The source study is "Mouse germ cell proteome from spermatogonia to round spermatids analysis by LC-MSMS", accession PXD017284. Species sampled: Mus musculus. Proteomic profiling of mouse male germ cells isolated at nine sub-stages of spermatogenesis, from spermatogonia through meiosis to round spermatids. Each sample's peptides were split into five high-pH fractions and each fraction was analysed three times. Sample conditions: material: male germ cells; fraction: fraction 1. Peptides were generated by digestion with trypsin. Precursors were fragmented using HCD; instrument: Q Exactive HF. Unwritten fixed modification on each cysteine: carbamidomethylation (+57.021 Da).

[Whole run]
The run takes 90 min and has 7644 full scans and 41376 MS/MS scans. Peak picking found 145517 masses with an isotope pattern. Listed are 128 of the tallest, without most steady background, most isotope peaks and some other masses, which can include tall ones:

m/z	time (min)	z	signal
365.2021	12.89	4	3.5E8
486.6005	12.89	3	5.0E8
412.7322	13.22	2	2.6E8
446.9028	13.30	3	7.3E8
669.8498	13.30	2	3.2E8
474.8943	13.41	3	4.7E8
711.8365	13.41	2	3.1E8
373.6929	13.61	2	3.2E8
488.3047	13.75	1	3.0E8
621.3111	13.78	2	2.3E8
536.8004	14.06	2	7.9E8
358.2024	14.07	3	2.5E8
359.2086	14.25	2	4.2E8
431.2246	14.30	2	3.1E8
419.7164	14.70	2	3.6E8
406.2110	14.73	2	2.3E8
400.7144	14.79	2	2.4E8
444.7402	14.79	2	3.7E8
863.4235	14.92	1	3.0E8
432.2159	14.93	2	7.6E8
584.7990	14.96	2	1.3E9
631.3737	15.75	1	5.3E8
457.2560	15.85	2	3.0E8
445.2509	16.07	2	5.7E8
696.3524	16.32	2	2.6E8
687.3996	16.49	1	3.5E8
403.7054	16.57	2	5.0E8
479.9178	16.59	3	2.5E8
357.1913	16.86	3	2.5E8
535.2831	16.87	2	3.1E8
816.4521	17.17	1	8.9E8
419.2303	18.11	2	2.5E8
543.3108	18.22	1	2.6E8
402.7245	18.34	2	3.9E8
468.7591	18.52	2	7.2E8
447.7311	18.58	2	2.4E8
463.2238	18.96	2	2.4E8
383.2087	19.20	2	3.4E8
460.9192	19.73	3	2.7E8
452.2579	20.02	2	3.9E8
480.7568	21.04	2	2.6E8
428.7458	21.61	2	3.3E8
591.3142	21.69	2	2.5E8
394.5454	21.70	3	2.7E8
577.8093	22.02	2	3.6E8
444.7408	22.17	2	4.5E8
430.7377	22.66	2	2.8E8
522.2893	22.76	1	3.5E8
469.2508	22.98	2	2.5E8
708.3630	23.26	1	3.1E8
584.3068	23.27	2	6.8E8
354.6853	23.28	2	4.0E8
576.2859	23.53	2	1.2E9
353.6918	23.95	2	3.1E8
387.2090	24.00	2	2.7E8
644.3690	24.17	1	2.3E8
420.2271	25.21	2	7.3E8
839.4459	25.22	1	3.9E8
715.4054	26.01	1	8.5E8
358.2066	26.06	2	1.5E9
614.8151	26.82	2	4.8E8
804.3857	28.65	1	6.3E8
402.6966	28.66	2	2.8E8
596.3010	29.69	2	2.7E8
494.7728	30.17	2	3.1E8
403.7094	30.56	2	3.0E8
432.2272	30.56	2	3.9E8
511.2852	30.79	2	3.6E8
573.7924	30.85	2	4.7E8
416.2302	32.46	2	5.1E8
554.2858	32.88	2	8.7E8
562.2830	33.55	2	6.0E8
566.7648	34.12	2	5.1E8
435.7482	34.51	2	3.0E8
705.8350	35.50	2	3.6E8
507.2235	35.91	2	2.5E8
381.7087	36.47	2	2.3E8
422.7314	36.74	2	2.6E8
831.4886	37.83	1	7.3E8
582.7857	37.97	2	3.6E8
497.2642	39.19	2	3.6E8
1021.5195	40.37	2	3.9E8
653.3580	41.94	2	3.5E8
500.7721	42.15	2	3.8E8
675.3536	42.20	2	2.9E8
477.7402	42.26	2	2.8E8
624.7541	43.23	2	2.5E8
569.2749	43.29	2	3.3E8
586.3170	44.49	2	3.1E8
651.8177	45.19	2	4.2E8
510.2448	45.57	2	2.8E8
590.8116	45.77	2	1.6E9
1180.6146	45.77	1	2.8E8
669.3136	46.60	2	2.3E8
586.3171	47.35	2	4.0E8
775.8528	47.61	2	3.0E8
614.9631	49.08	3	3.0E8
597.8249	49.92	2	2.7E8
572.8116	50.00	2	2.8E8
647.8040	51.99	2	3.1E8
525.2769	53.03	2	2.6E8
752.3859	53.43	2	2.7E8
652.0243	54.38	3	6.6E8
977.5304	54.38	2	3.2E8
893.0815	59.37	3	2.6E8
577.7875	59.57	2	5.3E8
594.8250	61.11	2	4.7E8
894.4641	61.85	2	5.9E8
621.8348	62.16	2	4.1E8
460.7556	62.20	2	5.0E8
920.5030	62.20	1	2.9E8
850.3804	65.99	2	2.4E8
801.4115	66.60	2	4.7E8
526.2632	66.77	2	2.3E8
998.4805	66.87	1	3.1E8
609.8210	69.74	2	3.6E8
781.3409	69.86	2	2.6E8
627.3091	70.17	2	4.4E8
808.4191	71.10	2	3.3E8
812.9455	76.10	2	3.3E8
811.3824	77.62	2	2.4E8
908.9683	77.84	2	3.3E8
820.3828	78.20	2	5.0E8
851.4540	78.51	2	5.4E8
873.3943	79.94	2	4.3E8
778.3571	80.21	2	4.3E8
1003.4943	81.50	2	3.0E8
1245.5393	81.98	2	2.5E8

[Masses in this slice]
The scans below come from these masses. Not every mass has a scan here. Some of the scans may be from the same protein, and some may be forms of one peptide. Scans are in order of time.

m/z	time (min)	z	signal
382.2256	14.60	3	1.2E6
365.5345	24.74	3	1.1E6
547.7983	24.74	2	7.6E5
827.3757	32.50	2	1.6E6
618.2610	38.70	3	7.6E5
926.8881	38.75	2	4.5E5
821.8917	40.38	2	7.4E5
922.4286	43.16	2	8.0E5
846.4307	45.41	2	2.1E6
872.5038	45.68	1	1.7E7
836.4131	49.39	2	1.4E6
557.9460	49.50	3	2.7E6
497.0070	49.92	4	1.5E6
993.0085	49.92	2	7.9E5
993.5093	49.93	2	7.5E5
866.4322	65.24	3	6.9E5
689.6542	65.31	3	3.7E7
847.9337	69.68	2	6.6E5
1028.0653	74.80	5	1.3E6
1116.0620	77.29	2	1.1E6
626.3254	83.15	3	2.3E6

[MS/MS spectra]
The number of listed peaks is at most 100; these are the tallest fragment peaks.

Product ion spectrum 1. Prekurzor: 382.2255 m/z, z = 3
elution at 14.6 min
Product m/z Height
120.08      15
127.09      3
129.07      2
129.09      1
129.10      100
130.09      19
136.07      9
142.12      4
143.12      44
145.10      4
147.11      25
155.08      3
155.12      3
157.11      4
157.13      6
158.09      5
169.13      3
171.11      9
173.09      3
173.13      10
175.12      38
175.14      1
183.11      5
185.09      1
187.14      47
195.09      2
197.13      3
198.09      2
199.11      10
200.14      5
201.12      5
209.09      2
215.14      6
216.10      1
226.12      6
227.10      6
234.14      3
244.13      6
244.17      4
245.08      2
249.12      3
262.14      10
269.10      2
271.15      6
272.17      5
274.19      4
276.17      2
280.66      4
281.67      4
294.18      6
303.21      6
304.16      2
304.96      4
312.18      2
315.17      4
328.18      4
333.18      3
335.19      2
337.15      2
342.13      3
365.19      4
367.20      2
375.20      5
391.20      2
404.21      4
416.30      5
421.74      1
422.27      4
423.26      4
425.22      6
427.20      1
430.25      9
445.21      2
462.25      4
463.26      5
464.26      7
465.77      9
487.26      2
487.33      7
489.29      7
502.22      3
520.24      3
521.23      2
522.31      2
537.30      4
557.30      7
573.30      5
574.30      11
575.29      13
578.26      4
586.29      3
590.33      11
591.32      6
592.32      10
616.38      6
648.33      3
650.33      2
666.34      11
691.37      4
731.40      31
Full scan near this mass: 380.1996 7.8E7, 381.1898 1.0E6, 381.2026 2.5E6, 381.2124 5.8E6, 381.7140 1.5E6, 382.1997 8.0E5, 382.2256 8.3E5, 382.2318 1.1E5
Assignment: TLAKDEALKR, probability 99%
Annotated peaks: 157.11 = y1-H2O, 158.09 = y1-NH3, 175.12 = y1, 187.14 = a2, 197.13 = b2-H2O, 200.14 = y3-NH3^2, 215.14 = b2, 244.17 = y4^2, 303.21 = y2, 315.17 = int(AKD), 365.19 = b7^2, 416.30 = y3, 421.74 = b8^2, 430.25 = y7^2, 465.77 = y8^2, 487.33 = y4, 522.31 = y9^2, 616.38 = y5, 731.40 = y6

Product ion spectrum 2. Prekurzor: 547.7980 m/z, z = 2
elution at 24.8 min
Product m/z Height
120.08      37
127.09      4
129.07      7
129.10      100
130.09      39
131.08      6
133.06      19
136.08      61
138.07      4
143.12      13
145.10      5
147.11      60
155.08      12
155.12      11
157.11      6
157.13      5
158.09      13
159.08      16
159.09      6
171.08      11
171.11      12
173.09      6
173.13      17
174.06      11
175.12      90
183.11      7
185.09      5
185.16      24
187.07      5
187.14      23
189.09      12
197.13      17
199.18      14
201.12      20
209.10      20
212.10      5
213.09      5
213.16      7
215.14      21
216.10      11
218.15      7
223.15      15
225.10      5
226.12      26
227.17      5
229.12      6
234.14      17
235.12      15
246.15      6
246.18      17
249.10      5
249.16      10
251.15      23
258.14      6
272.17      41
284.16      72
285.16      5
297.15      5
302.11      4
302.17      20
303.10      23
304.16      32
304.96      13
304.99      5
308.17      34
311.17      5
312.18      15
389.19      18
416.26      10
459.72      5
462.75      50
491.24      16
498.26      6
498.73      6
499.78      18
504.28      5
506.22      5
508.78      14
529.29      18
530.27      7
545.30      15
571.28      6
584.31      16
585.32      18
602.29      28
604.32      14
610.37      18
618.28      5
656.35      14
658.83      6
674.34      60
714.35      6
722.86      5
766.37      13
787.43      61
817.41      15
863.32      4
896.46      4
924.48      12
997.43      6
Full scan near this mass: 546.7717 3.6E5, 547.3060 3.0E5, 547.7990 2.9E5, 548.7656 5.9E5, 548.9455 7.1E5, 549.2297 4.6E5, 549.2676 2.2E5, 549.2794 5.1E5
Assignment: VAHLEEQLR, probability 99%
Annotated peaks: 143.12 = a2, 157.11 = y1-H2O, 158.09 = y1-NH3, 171.11 = b2, 175.12 = y1, 308.17 = b3, 416.26 = y3, 462.75 = y7^2, 498.26 = y8^2, 545.30 = y4, 674.34 = y5, 787.43 = y6, 924.48 = y7

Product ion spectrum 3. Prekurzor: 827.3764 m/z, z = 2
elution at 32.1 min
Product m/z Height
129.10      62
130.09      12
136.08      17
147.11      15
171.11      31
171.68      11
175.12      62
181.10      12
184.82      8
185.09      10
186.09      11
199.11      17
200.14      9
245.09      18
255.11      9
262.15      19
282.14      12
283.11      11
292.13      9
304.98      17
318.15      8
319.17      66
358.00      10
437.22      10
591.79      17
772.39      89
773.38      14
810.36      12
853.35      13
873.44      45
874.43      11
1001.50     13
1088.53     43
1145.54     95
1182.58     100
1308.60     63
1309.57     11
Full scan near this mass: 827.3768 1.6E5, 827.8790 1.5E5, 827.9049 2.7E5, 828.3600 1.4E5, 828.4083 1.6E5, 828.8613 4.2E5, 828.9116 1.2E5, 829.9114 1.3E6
Assignment: TPM(ox)YGSQTPLQDGSR, probability 99%
Annotated peaks: 136.08 = imm(Y), 171.11 = a2, 175.12 = y1, 181.10 = b2-H2O, 199.11 = b2, 245.09 = int(PM(ox)), 262.15 = y2, 282.14 = b3-CH4SO, 318.15 = a3, 319.17 = y3, 437.22 = y8^2, 772.39 = y7, 873.44 = y8, 1001.50 = y9, 1088.53 = y10, 1145.54 = y11, 1308.60 = y12

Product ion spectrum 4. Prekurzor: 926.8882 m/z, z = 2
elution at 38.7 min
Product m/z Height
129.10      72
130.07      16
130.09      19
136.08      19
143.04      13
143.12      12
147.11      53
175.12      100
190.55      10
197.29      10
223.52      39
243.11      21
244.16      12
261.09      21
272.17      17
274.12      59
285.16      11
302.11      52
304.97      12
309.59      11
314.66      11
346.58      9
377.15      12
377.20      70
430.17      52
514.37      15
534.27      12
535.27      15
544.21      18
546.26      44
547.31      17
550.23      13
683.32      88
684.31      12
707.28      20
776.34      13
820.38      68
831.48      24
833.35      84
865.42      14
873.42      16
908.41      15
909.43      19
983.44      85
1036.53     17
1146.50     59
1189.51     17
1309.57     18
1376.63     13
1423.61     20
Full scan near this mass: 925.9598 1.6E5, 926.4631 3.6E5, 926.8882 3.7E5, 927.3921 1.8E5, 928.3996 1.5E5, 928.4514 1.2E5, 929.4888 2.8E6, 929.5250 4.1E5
Assignment: DWQNYYYHHQQDR, probability 99%
Annotated peaks: 136.08 = imm(Y), 175.12 = y1, 243.11 = int(QN), 274.12 = a2, 302.11 = b2, 430.17 = b3, 544.21 = b4, 546.26 = y4, 683.32 = y5, 707.28 = b5, 776.34 = y11^2, 820.38 = y6, 983.44 = y7, 1146.50 = y8, 1309.57 = y9, 1423.61 = y10

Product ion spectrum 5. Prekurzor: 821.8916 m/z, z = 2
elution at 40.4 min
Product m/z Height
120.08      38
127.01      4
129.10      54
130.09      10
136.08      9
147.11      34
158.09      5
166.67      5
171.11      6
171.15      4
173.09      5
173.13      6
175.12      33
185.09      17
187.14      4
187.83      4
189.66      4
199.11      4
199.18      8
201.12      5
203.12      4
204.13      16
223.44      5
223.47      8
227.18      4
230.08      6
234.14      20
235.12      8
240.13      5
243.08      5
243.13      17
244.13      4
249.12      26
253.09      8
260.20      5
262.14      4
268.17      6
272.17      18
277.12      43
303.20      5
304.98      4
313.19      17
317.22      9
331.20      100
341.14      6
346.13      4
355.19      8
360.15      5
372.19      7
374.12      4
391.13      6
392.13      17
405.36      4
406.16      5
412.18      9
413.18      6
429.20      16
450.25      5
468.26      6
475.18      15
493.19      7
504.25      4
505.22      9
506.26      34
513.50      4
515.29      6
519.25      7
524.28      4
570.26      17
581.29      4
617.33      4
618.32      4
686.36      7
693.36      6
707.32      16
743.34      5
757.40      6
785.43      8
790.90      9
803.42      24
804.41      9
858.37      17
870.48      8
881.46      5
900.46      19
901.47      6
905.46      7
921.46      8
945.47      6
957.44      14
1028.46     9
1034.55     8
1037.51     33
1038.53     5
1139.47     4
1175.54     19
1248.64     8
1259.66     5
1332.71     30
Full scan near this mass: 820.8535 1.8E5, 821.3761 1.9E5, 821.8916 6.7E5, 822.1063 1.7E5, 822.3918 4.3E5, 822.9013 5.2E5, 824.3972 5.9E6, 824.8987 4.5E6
Assignment: FEESIHDVAFHPSK, probability 99%
Annotated peaks: 120.08 = imm(F), 129.10 = y1-H2O, 130.09 = y1-NH3, 147.11 = y1, 171.11 = int(VA), 173.13 = int(SI-CO), 185.09 = int(PS), 201.12 = int(SI), 234.14 = y2, 235.12 = int(HP), 249.12 = a2, 253.09 = int(HD), 277.12 = b2, 313.19 = y3-H2O, 331.20 = y3, 406.16 = b3, 450.25 = y4-H2O, 468.26 = y4, 475.18 = b4-H2O, 493.19 = b4, 686.36 = y6, 743.34 = b6, 785.43 = y7, 858.37 = b7, 900.46 = y8, 957.44 = b8, 1028.46 = b9, 1037.51 = y9, 1175.54 = b10

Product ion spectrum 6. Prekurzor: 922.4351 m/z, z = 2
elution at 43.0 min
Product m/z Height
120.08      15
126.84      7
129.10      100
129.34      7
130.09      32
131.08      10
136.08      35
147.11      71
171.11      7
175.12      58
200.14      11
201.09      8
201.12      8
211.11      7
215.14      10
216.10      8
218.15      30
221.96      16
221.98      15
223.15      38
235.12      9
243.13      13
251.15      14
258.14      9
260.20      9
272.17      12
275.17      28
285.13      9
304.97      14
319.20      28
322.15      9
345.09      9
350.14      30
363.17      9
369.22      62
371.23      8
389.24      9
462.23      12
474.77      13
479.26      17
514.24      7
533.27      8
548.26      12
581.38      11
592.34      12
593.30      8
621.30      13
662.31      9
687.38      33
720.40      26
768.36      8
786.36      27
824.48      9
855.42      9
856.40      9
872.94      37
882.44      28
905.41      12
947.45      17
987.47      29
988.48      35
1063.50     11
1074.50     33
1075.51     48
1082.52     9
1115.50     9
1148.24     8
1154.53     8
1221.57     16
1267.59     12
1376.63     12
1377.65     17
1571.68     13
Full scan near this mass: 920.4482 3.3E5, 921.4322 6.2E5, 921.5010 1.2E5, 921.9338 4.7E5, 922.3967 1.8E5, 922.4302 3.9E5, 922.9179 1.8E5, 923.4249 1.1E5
Assignment: SALPDHFSPENVNDTAK picked at isotope +2, probability 90%
Annotated peaks: 120.08 = imm(F), 129.10 = y1-H2O, 130.09 = y1-NH3, 131.08 = a2, 147.11 = y1, 200.14 = y2-H2O, 201.12 = y2-NH3, 218.15 = y2, 319.20 = y3, 350.14 = int(PDH), 548.26 = y5, 593.30 = a6, 621.30 = b6, 768.36 = b7, 987.47 = y9, 1063.50 = b10-H2O, 1074.50 = y10, 1075.51 = y10 isotope, 1221.57 = y11

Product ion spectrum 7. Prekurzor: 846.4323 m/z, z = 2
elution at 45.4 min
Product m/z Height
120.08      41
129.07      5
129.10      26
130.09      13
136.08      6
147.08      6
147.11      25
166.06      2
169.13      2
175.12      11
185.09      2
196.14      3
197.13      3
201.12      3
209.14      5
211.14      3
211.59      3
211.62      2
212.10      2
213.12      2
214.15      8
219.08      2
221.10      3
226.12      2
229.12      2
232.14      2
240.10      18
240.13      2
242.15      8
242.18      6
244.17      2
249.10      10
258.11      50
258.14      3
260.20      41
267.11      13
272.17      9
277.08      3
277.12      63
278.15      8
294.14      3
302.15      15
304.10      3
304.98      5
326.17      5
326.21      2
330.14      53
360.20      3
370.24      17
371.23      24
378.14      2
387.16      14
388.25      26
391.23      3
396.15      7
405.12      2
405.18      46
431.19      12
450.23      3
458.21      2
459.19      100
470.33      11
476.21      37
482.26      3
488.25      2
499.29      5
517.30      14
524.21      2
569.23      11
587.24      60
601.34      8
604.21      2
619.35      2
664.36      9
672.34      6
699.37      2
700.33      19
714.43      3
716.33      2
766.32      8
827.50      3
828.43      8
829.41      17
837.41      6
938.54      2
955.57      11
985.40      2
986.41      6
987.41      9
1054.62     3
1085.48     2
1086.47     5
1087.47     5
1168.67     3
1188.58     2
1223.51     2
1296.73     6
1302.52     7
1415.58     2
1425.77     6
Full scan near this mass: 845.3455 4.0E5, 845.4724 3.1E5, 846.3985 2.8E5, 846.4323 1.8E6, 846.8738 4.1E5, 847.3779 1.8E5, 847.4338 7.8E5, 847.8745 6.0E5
Assignment: EHEQNVQLLLQQGR, probability 90%
Annotated peaks: 175.12 = y1, 232.14 = y2, 249.10 = b2-H2O, 267.11 = b2, 360.20 = y3, 378.14 = b3-H2O, 396.15 = b3, 488.25 = y4, 524.21 = b4, 601.34 = y5, 714.43 = y6, 827.50 = y7, 938.54 = y8-NH3, 955.57 = y8, 1054.62 = y9, 1168.67 = y10, 1296.73 = y11, 1425.77 = y12

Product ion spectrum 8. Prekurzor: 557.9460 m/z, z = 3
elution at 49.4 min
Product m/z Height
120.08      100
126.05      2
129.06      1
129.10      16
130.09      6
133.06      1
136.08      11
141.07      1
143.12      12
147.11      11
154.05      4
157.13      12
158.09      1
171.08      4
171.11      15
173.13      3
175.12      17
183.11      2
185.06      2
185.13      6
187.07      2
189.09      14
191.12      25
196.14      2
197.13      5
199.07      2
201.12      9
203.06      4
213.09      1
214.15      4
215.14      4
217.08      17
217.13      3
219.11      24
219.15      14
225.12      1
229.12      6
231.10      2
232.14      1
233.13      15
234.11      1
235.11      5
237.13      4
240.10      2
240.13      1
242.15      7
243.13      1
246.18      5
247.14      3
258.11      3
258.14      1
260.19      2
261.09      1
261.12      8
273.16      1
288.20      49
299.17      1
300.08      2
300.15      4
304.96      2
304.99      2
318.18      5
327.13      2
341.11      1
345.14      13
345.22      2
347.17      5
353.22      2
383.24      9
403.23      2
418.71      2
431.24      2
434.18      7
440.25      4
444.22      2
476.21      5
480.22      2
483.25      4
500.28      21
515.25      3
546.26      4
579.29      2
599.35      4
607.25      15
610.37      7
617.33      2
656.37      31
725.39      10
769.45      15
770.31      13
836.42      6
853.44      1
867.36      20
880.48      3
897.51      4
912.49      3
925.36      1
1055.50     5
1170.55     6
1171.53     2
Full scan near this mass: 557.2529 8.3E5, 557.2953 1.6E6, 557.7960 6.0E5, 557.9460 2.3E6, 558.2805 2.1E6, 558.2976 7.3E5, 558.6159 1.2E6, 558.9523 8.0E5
Assignment: FAVALDSDQN(deam)NIHVK, probability 95%
Annotated peaks: 120.08 = imm(F), 129.10 = y1-H2O, 130.09 = y1-NH3, 147.11 = y1, 191.12 = a2, 219.11 = b2, 242.15 = int(AVA), 246.18 = y2, 300.15 = int(ALD), 318.18 = b3, 383.24 = y3, 418.71 = y7-NH3^2, 480.22 = int(N(deam)NIH), 610.37 = y5, 617.33 = b6, 725.39 = y6, 836.42 = y7-NH3, 853.44 = y7, 1055.50 = y9

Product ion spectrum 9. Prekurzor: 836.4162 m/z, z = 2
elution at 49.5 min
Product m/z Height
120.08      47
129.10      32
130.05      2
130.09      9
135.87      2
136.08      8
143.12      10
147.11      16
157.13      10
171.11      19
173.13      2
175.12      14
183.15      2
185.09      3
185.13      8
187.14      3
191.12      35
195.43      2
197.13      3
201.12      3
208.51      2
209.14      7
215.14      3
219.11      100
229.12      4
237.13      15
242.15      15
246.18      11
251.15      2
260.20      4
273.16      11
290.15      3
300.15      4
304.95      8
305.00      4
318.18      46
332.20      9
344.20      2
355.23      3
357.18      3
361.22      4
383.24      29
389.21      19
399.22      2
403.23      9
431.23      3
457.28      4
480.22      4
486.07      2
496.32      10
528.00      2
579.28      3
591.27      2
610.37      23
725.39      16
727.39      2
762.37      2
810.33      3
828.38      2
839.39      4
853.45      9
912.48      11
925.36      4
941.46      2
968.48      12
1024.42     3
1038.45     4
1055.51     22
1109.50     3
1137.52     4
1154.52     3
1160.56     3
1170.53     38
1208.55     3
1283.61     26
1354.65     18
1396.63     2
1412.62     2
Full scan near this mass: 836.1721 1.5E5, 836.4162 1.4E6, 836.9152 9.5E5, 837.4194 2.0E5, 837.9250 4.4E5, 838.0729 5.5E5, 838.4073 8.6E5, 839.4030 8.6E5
Same neutral mass as scan 8, at another charge and at about the same time. The peaks in common include scan 8's b3, y1, y2, y3, y5, y6, y7 and y9.
Assignment: FAVALDSDQN(deam)NIHVK, probability 95%
Annotated peaks: 120.08 = imm(F), 129.10 = y1-H2O, 130.09 = y1-NH3, 143.12 = int(AV-CO), 147.11 = y1, 157.13 = int(AL-CO), 171.11 = int(AV), 185.13 = int(AL), 191.12 = a2, 201.12 = int(LD-CO), 209.14 = int(HV-CO), 219.11 = b2, 229.12 = int(LD), 237.13 = int(HV), 242.15 = int(AVA), 246.18 = y2, 251.15 = int(IH), 300.15 = int(ALD), 318.18 = b3, 355.23 = int(AVAL), 361.22 = a4, 383.24 = y3, 389.21 = b4, 399.22 = int(VALD), 480.22 = int(N(deam)NIH), 496.32 = y4, 610.37 = y5, 725.39 = y6, 853.45 = y7, 968.48 = y8, 1055.51 = y9, 1170.53 = y10, 1283.61 = y11, 1354.65 = y12

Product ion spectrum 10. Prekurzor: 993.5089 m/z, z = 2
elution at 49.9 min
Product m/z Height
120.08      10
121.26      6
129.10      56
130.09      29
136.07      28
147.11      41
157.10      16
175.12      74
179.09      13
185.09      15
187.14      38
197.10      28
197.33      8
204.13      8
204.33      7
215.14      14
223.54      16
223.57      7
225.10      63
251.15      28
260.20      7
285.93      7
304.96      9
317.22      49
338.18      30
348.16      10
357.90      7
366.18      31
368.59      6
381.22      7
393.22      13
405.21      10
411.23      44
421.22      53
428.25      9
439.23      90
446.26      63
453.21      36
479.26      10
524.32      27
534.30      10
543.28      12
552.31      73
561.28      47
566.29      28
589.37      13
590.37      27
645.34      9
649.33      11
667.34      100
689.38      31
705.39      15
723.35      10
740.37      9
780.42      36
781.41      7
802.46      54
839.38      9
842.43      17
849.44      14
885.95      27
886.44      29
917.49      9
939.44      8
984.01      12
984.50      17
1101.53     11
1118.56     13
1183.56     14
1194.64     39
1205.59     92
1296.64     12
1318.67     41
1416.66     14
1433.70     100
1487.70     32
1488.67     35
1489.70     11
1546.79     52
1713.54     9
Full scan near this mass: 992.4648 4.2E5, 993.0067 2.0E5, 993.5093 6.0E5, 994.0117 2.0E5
Assignment: TLSHLDISSNDLKDEGLK picked at isotope +1, probability 99%
Annotated peaks: 129.10 = y1-H2O, 130.09 = y1-NH3, 147.11 = y1, 187.14 = a2, 197.10 = int(SH-CO), 215.14 = b2, 225.10 = int(SH), 251.15 = int(HL), 260.20 = y2, 317.22 = y3, 338.18 = int(LSH), 366.18 = int(HLD), 411.23 = a4, 421.22 = b4-H2O, 428.25 = y4-H2O, 439.23 = b4, 446.26 = y4, 453.21 = int(SHLD), 524.32 = a5, 534.30 = b5-H2O, 543.28 = y5-H2O, 552.31 = b5, 561.28 = y5, 649.33 = b6-H2O, 667.34 = b6, 689.38 = y6, 780.42 = b7, 802.46 = y7, 842.43 = y15^2, 849.44 = b8-H2O, 885.95 = y16^2, 917.49 = y8, 984.01 = p-H2O^2, 984.50 = p-NH3^2, 1101.53 = y10-NH3, 1118.56 = y10, 1183.56 = b11, 1205.59 = y11, 1296.64 = b12, 1318.67 = y12, 1416.66 = y13-NH3, 1433.70 = y13, 1546.79 = y14

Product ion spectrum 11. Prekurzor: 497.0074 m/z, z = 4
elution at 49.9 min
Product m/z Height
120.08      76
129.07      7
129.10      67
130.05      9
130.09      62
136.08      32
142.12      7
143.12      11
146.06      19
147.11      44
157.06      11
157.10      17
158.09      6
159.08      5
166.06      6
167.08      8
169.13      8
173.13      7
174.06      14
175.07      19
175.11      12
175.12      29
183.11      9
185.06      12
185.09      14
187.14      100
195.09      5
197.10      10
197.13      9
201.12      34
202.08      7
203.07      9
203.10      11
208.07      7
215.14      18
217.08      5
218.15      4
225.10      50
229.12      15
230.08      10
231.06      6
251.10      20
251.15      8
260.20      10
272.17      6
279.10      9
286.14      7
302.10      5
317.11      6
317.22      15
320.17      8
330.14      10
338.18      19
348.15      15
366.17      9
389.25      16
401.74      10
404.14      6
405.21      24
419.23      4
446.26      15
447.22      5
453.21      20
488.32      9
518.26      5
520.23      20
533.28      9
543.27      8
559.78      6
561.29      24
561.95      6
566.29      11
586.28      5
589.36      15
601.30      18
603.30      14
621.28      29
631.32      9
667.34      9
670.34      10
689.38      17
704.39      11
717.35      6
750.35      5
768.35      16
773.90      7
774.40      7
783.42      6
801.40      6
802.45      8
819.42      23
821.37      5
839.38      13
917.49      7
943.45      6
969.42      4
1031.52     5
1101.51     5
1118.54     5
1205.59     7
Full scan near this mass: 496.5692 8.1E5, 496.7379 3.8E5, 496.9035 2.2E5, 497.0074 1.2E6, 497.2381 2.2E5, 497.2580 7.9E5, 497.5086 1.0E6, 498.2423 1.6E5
Assignment: TLSHLDISSNDLKDEGLK, probability 99%
Annotated peaks: 129.10 = y1-H2O, 130.09 = y1-NH3, 147.11 = y1, 187.14 = a2, 197.13 = b2-H2O, 215.14 = b2, 260.20 = y2, 302.10 = int(DEG), 317.11 = int(SND), 317.22 = y3, 320.17 = int(LSH-H2O), 338.18 = int(LSH), 366.17 = int(HLD), 401.74 = y7^2, 404.14 = int(SSND), 446.26 = y4, 453.21 = int(SHLD), 543.27 = y5-H2O, 559.78 = y10^2, 561.29 = y5, 561.95 = y15^3, 603.30 = y11^2, 667.34 = b6, 689.38 = y6, 717.35 = y13^2, 773.90 = y14^2, 774.40 = y14^2 isotope, 802.45 = y7, 917.49 = y8, 1031.52 = y9, 1205.59 = y11

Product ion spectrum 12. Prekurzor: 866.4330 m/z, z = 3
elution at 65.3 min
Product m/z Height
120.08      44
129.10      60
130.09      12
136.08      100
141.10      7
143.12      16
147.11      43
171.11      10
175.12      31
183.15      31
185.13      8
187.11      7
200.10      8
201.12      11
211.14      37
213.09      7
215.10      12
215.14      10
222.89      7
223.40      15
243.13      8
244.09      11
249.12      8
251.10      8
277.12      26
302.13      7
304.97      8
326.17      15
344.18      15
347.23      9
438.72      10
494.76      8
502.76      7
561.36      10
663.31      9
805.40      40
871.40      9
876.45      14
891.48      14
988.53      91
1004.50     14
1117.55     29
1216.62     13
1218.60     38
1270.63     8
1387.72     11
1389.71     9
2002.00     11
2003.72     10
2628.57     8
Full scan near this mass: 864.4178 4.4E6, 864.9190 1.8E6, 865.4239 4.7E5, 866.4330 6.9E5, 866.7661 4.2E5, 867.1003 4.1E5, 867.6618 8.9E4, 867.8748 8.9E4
Assignment: GIYKDDIAQVDYVEPSQN(deam)TISLK, probability 95%
Annotated peaks: 129.10 = y1-H2O, 130.09 = y1-NH3, 136.08 = imm(Y), 143.12 = a2, 147.11 = y1, 171.11 = b2, 185.13 = int(IA), 187.11 = int(VD-CO), 200.10 = int(AQ), 201.12 = int(IS), 215.10 = int(VD), 215.14 = int(TI), 244.09 = int(QN(deam)), 326.17 = int(VEP), 347.23 = y3, 438.72 = b8^2, 494.76 = y9^2, 502.76 = b9^2, 561.36 = y5, 805.40 = b7, 876.45 = b8, 891.48 = y8, 988.53 = y9, 1004.50 = b9, 1117.55 = y10, 1216.62 = y11, 1218.60 = b11, 1270.63 = y22^2

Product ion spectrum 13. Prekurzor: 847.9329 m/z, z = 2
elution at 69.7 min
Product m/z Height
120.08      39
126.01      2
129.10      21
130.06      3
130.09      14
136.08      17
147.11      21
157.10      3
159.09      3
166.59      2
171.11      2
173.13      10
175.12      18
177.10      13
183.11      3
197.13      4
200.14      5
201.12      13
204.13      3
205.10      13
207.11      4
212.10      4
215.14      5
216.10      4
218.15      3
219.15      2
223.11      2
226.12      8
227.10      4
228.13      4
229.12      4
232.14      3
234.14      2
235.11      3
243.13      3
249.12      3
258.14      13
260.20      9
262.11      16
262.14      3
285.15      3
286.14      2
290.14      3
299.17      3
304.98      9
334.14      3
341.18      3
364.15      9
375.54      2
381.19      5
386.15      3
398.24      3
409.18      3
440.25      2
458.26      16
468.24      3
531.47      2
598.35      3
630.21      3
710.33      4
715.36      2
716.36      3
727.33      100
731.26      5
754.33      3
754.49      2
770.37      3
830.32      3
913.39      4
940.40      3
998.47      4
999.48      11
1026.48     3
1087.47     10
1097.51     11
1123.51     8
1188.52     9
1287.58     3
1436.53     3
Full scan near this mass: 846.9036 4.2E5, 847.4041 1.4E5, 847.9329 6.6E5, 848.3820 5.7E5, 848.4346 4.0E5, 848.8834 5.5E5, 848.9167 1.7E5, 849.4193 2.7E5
Assignment: SLGLNLALADPPENDR, probability 99%
Annotated peaks: 173.13 = a2, 175.12 = y1, 183.11 = b2-H2O, 201.12 = b2, 258.14 = b3, 285.15 = int(GLN), 290.14 = y2, 299.17 = int(NLA), 398.24 = int(LGLN), 468.24 = b5-NH3, 598.35 = b6, 727.33 = y6, 913.39 = y8, 1026.48 = y9, 1097.51 = y10

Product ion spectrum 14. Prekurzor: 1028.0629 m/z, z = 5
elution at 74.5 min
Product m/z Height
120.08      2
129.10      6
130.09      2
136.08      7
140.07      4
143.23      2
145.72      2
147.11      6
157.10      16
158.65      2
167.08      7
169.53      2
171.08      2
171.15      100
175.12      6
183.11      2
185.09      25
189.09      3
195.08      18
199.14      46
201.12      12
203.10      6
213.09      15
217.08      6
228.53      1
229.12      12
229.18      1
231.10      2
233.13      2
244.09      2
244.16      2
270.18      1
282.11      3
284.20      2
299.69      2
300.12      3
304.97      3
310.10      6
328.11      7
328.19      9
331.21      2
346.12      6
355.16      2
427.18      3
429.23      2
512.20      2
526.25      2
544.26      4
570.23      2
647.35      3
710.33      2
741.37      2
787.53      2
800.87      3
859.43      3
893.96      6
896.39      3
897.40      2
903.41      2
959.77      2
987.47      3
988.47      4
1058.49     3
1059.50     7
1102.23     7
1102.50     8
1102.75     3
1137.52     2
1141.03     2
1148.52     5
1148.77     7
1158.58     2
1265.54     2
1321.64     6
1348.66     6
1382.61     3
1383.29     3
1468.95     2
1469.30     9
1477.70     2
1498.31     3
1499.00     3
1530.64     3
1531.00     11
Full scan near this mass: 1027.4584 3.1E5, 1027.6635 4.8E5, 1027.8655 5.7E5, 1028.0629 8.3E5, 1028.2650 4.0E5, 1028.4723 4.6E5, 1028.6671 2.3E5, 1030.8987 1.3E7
Assignment: unassigned

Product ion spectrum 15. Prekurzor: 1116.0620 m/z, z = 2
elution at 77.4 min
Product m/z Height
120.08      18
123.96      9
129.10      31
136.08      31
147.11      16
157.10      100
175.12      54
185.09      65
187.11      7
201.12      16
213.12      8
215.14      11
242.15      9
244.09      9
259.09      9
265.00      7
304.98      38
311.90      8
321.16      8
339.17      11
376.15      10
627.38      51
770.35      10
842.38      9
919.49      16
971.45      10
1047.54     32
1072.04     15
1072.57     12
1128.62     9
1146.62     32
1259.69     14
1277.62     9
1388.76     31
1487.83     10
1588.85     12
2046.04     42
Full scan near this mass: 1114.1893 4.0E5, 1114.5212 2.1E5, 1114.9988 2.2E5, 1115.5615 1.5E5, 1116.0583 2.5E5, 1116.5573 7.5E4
Assignment: SPPGSSETVELVQYEPELLR picked at isotope +1, probability 99%
Annotated peaks: 136.08 = imm(Y), 157.10 = a2, 175.12 = y1, 185.09 = b2, 201.12 = int(TV), 321.16 = b4-H2O, 339.17 = b4, 627.38 = y5, 842.38 = b9, 919.49 = y7, 971.45 = b10, 1047.54 = y8, 1072.04 = y19^2, 1128.62 = y9-H2O, 1146.62 = y9, 1259.69 = y10, 1388.76 = y11, 1487.83 = y12, 1588.85 = y13, 2046.04 = y18

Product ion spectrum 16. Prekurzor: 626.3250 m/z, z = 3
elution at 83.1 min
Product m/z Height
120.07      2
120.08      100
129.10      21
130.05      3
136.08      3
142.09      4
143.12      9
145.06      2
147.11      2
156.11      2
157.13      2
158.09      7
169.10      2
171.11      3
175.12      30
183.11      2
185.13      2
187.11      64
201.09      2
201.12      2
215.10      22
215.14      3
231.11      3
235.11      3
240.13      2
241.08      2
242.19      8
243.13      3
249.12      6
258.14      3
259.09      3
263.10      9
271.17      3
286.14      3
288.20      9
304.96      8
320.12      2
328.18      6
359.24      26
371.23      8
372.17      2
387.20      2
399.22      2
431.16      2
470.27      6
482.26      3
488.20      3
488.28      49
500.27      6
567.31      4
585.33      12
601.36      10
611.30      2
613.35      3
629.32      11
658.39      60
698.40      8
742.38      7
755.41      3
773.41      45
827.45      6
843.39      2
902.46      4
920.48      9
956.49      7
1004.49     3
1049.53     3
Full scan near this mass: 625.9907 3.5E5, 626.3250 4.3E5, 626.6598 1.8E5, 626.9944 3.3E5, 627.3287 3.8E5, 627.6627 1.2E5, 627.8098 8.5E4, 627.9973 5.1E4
Assignment: DVIKEIEEFDGLEALR picked at isotope +1, probability 90%
Annotated peaks: 120.08 = imm(F), 143.12 = int(GL-CO), 157.13 = int(AL-CO), 158.09 = y1-NH3, 171.11 = int(GL), 175.12 = y1, 185.13 = int(AL), 187.11 = a2, 201.09 = int(EA), 215.10 = b2, 215.14 = int(EI-CO), 235.11 = int(FD-CO), 240.13 = int(KE-H2O), 241.08 = int(EE-H2O), 242.19 = int(IK), 243.13 = int(EI), 258.14 = int(KE), 259.09 = int(EE), 263.10 = int(FD), 271.17 = y2-NH3, 286.14 = int(DGL), 288.20 = y2, 320.12 = int(FDG), 328.18 = b3, 359.24 = y3, 371.23 = int(IKE), 372.17 = int(EIE), 470.27 = y4-H2O, 488.28 = y4, 500.27 = int(KEIE), 567.31 = b5-H2O, 585.33 = b5, 601.36 = y5, 658.39 = y6, 698.40 = b6, 755.41 = y7-H2O, 773.41 = y7, 827.45 = b7, 902.46 = y8-H2O, 920.48 = y8, 956.49 = b8, 1049.53 = y9

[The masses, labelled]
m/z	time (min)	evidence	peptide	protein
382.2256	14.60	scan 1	TLAKDEALKR	Vps35l
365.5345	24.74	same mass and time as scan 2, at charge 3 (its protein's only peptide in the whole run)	VAHLEEQLR	Kif16b (rests on one peptide)
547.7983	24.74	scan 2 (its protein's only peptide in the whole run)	VAHLEEQLR	Kif16b (rests on one peptide)
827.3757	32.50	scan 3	TPM(ox)YGSQTPLQDGSR	Supt5h
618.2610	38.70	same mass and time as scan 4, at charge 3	DWQNYYYHHQQDR	Hnrnpul2
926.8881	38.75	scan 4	DWQNYYYHHQQDR	Hnrnpul2
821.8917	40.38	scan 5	FEESIHDVAFHPSK	Strn
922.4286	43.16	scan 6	SALPDHFSPENVNDTAK picked at isotope +2	Vps35l
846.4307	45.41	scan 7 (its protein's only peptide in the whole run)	EHEQNVQLLLQQGR	Kif7 (rests on one peptide)
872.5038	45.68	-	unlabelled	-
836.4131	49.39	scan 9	FAVALDSDQN(deam)NIHVK	Supt5h
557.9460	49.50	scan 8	FAVALDSDQN(deam)NIHVK	Supt5h
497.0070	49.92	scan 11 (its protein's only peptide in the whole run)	TLSHLDISSNDLKDEGLK	Nlrp4f (rests on one peptide)
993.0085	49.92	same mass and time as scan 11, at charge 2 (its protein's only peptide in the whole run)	TLSHLDISSNDLKDEGLK	Nlrp4f (rests on one peptide)
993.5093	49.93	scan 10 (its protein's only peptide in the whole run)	TLSHLDISSNDLKDEGLK picked at isotope +1	Nlrp4f (rests on one peptide)
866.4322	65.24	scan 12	GIYKDDIAQVDYVEPSQN(deam)TISLK	Supt5h
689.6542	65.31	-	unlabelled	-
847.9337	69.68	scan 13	SLGLNLALADPPENDR	Vps35l
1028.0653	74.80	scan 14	unlabelled	-
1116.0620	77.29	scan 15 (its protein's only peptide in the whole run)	SPPGSSETVELVQYEPELLR picked at isotope +1	Bcorl1 (rests on one peptide)
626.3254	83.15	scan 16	DVIKEIEEFDGLEALR picked at isotope +1	-

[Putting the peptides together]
- Scans 1, 6 and 13: 3 peptides of VPS35 endosomal protein-sorting factor-like (Vps35l, Q8BWQ6). These scans cover residues 258-274, 467-482 and 877-886 of its 963 residues.
- Scans 3, 8, 9 and 12: 3 peptides of Transcription elongation factor SPT5 (Supt5h, O55201). These scans cover residues 282-304, 581-595 and 778-792 of its 1082 residues.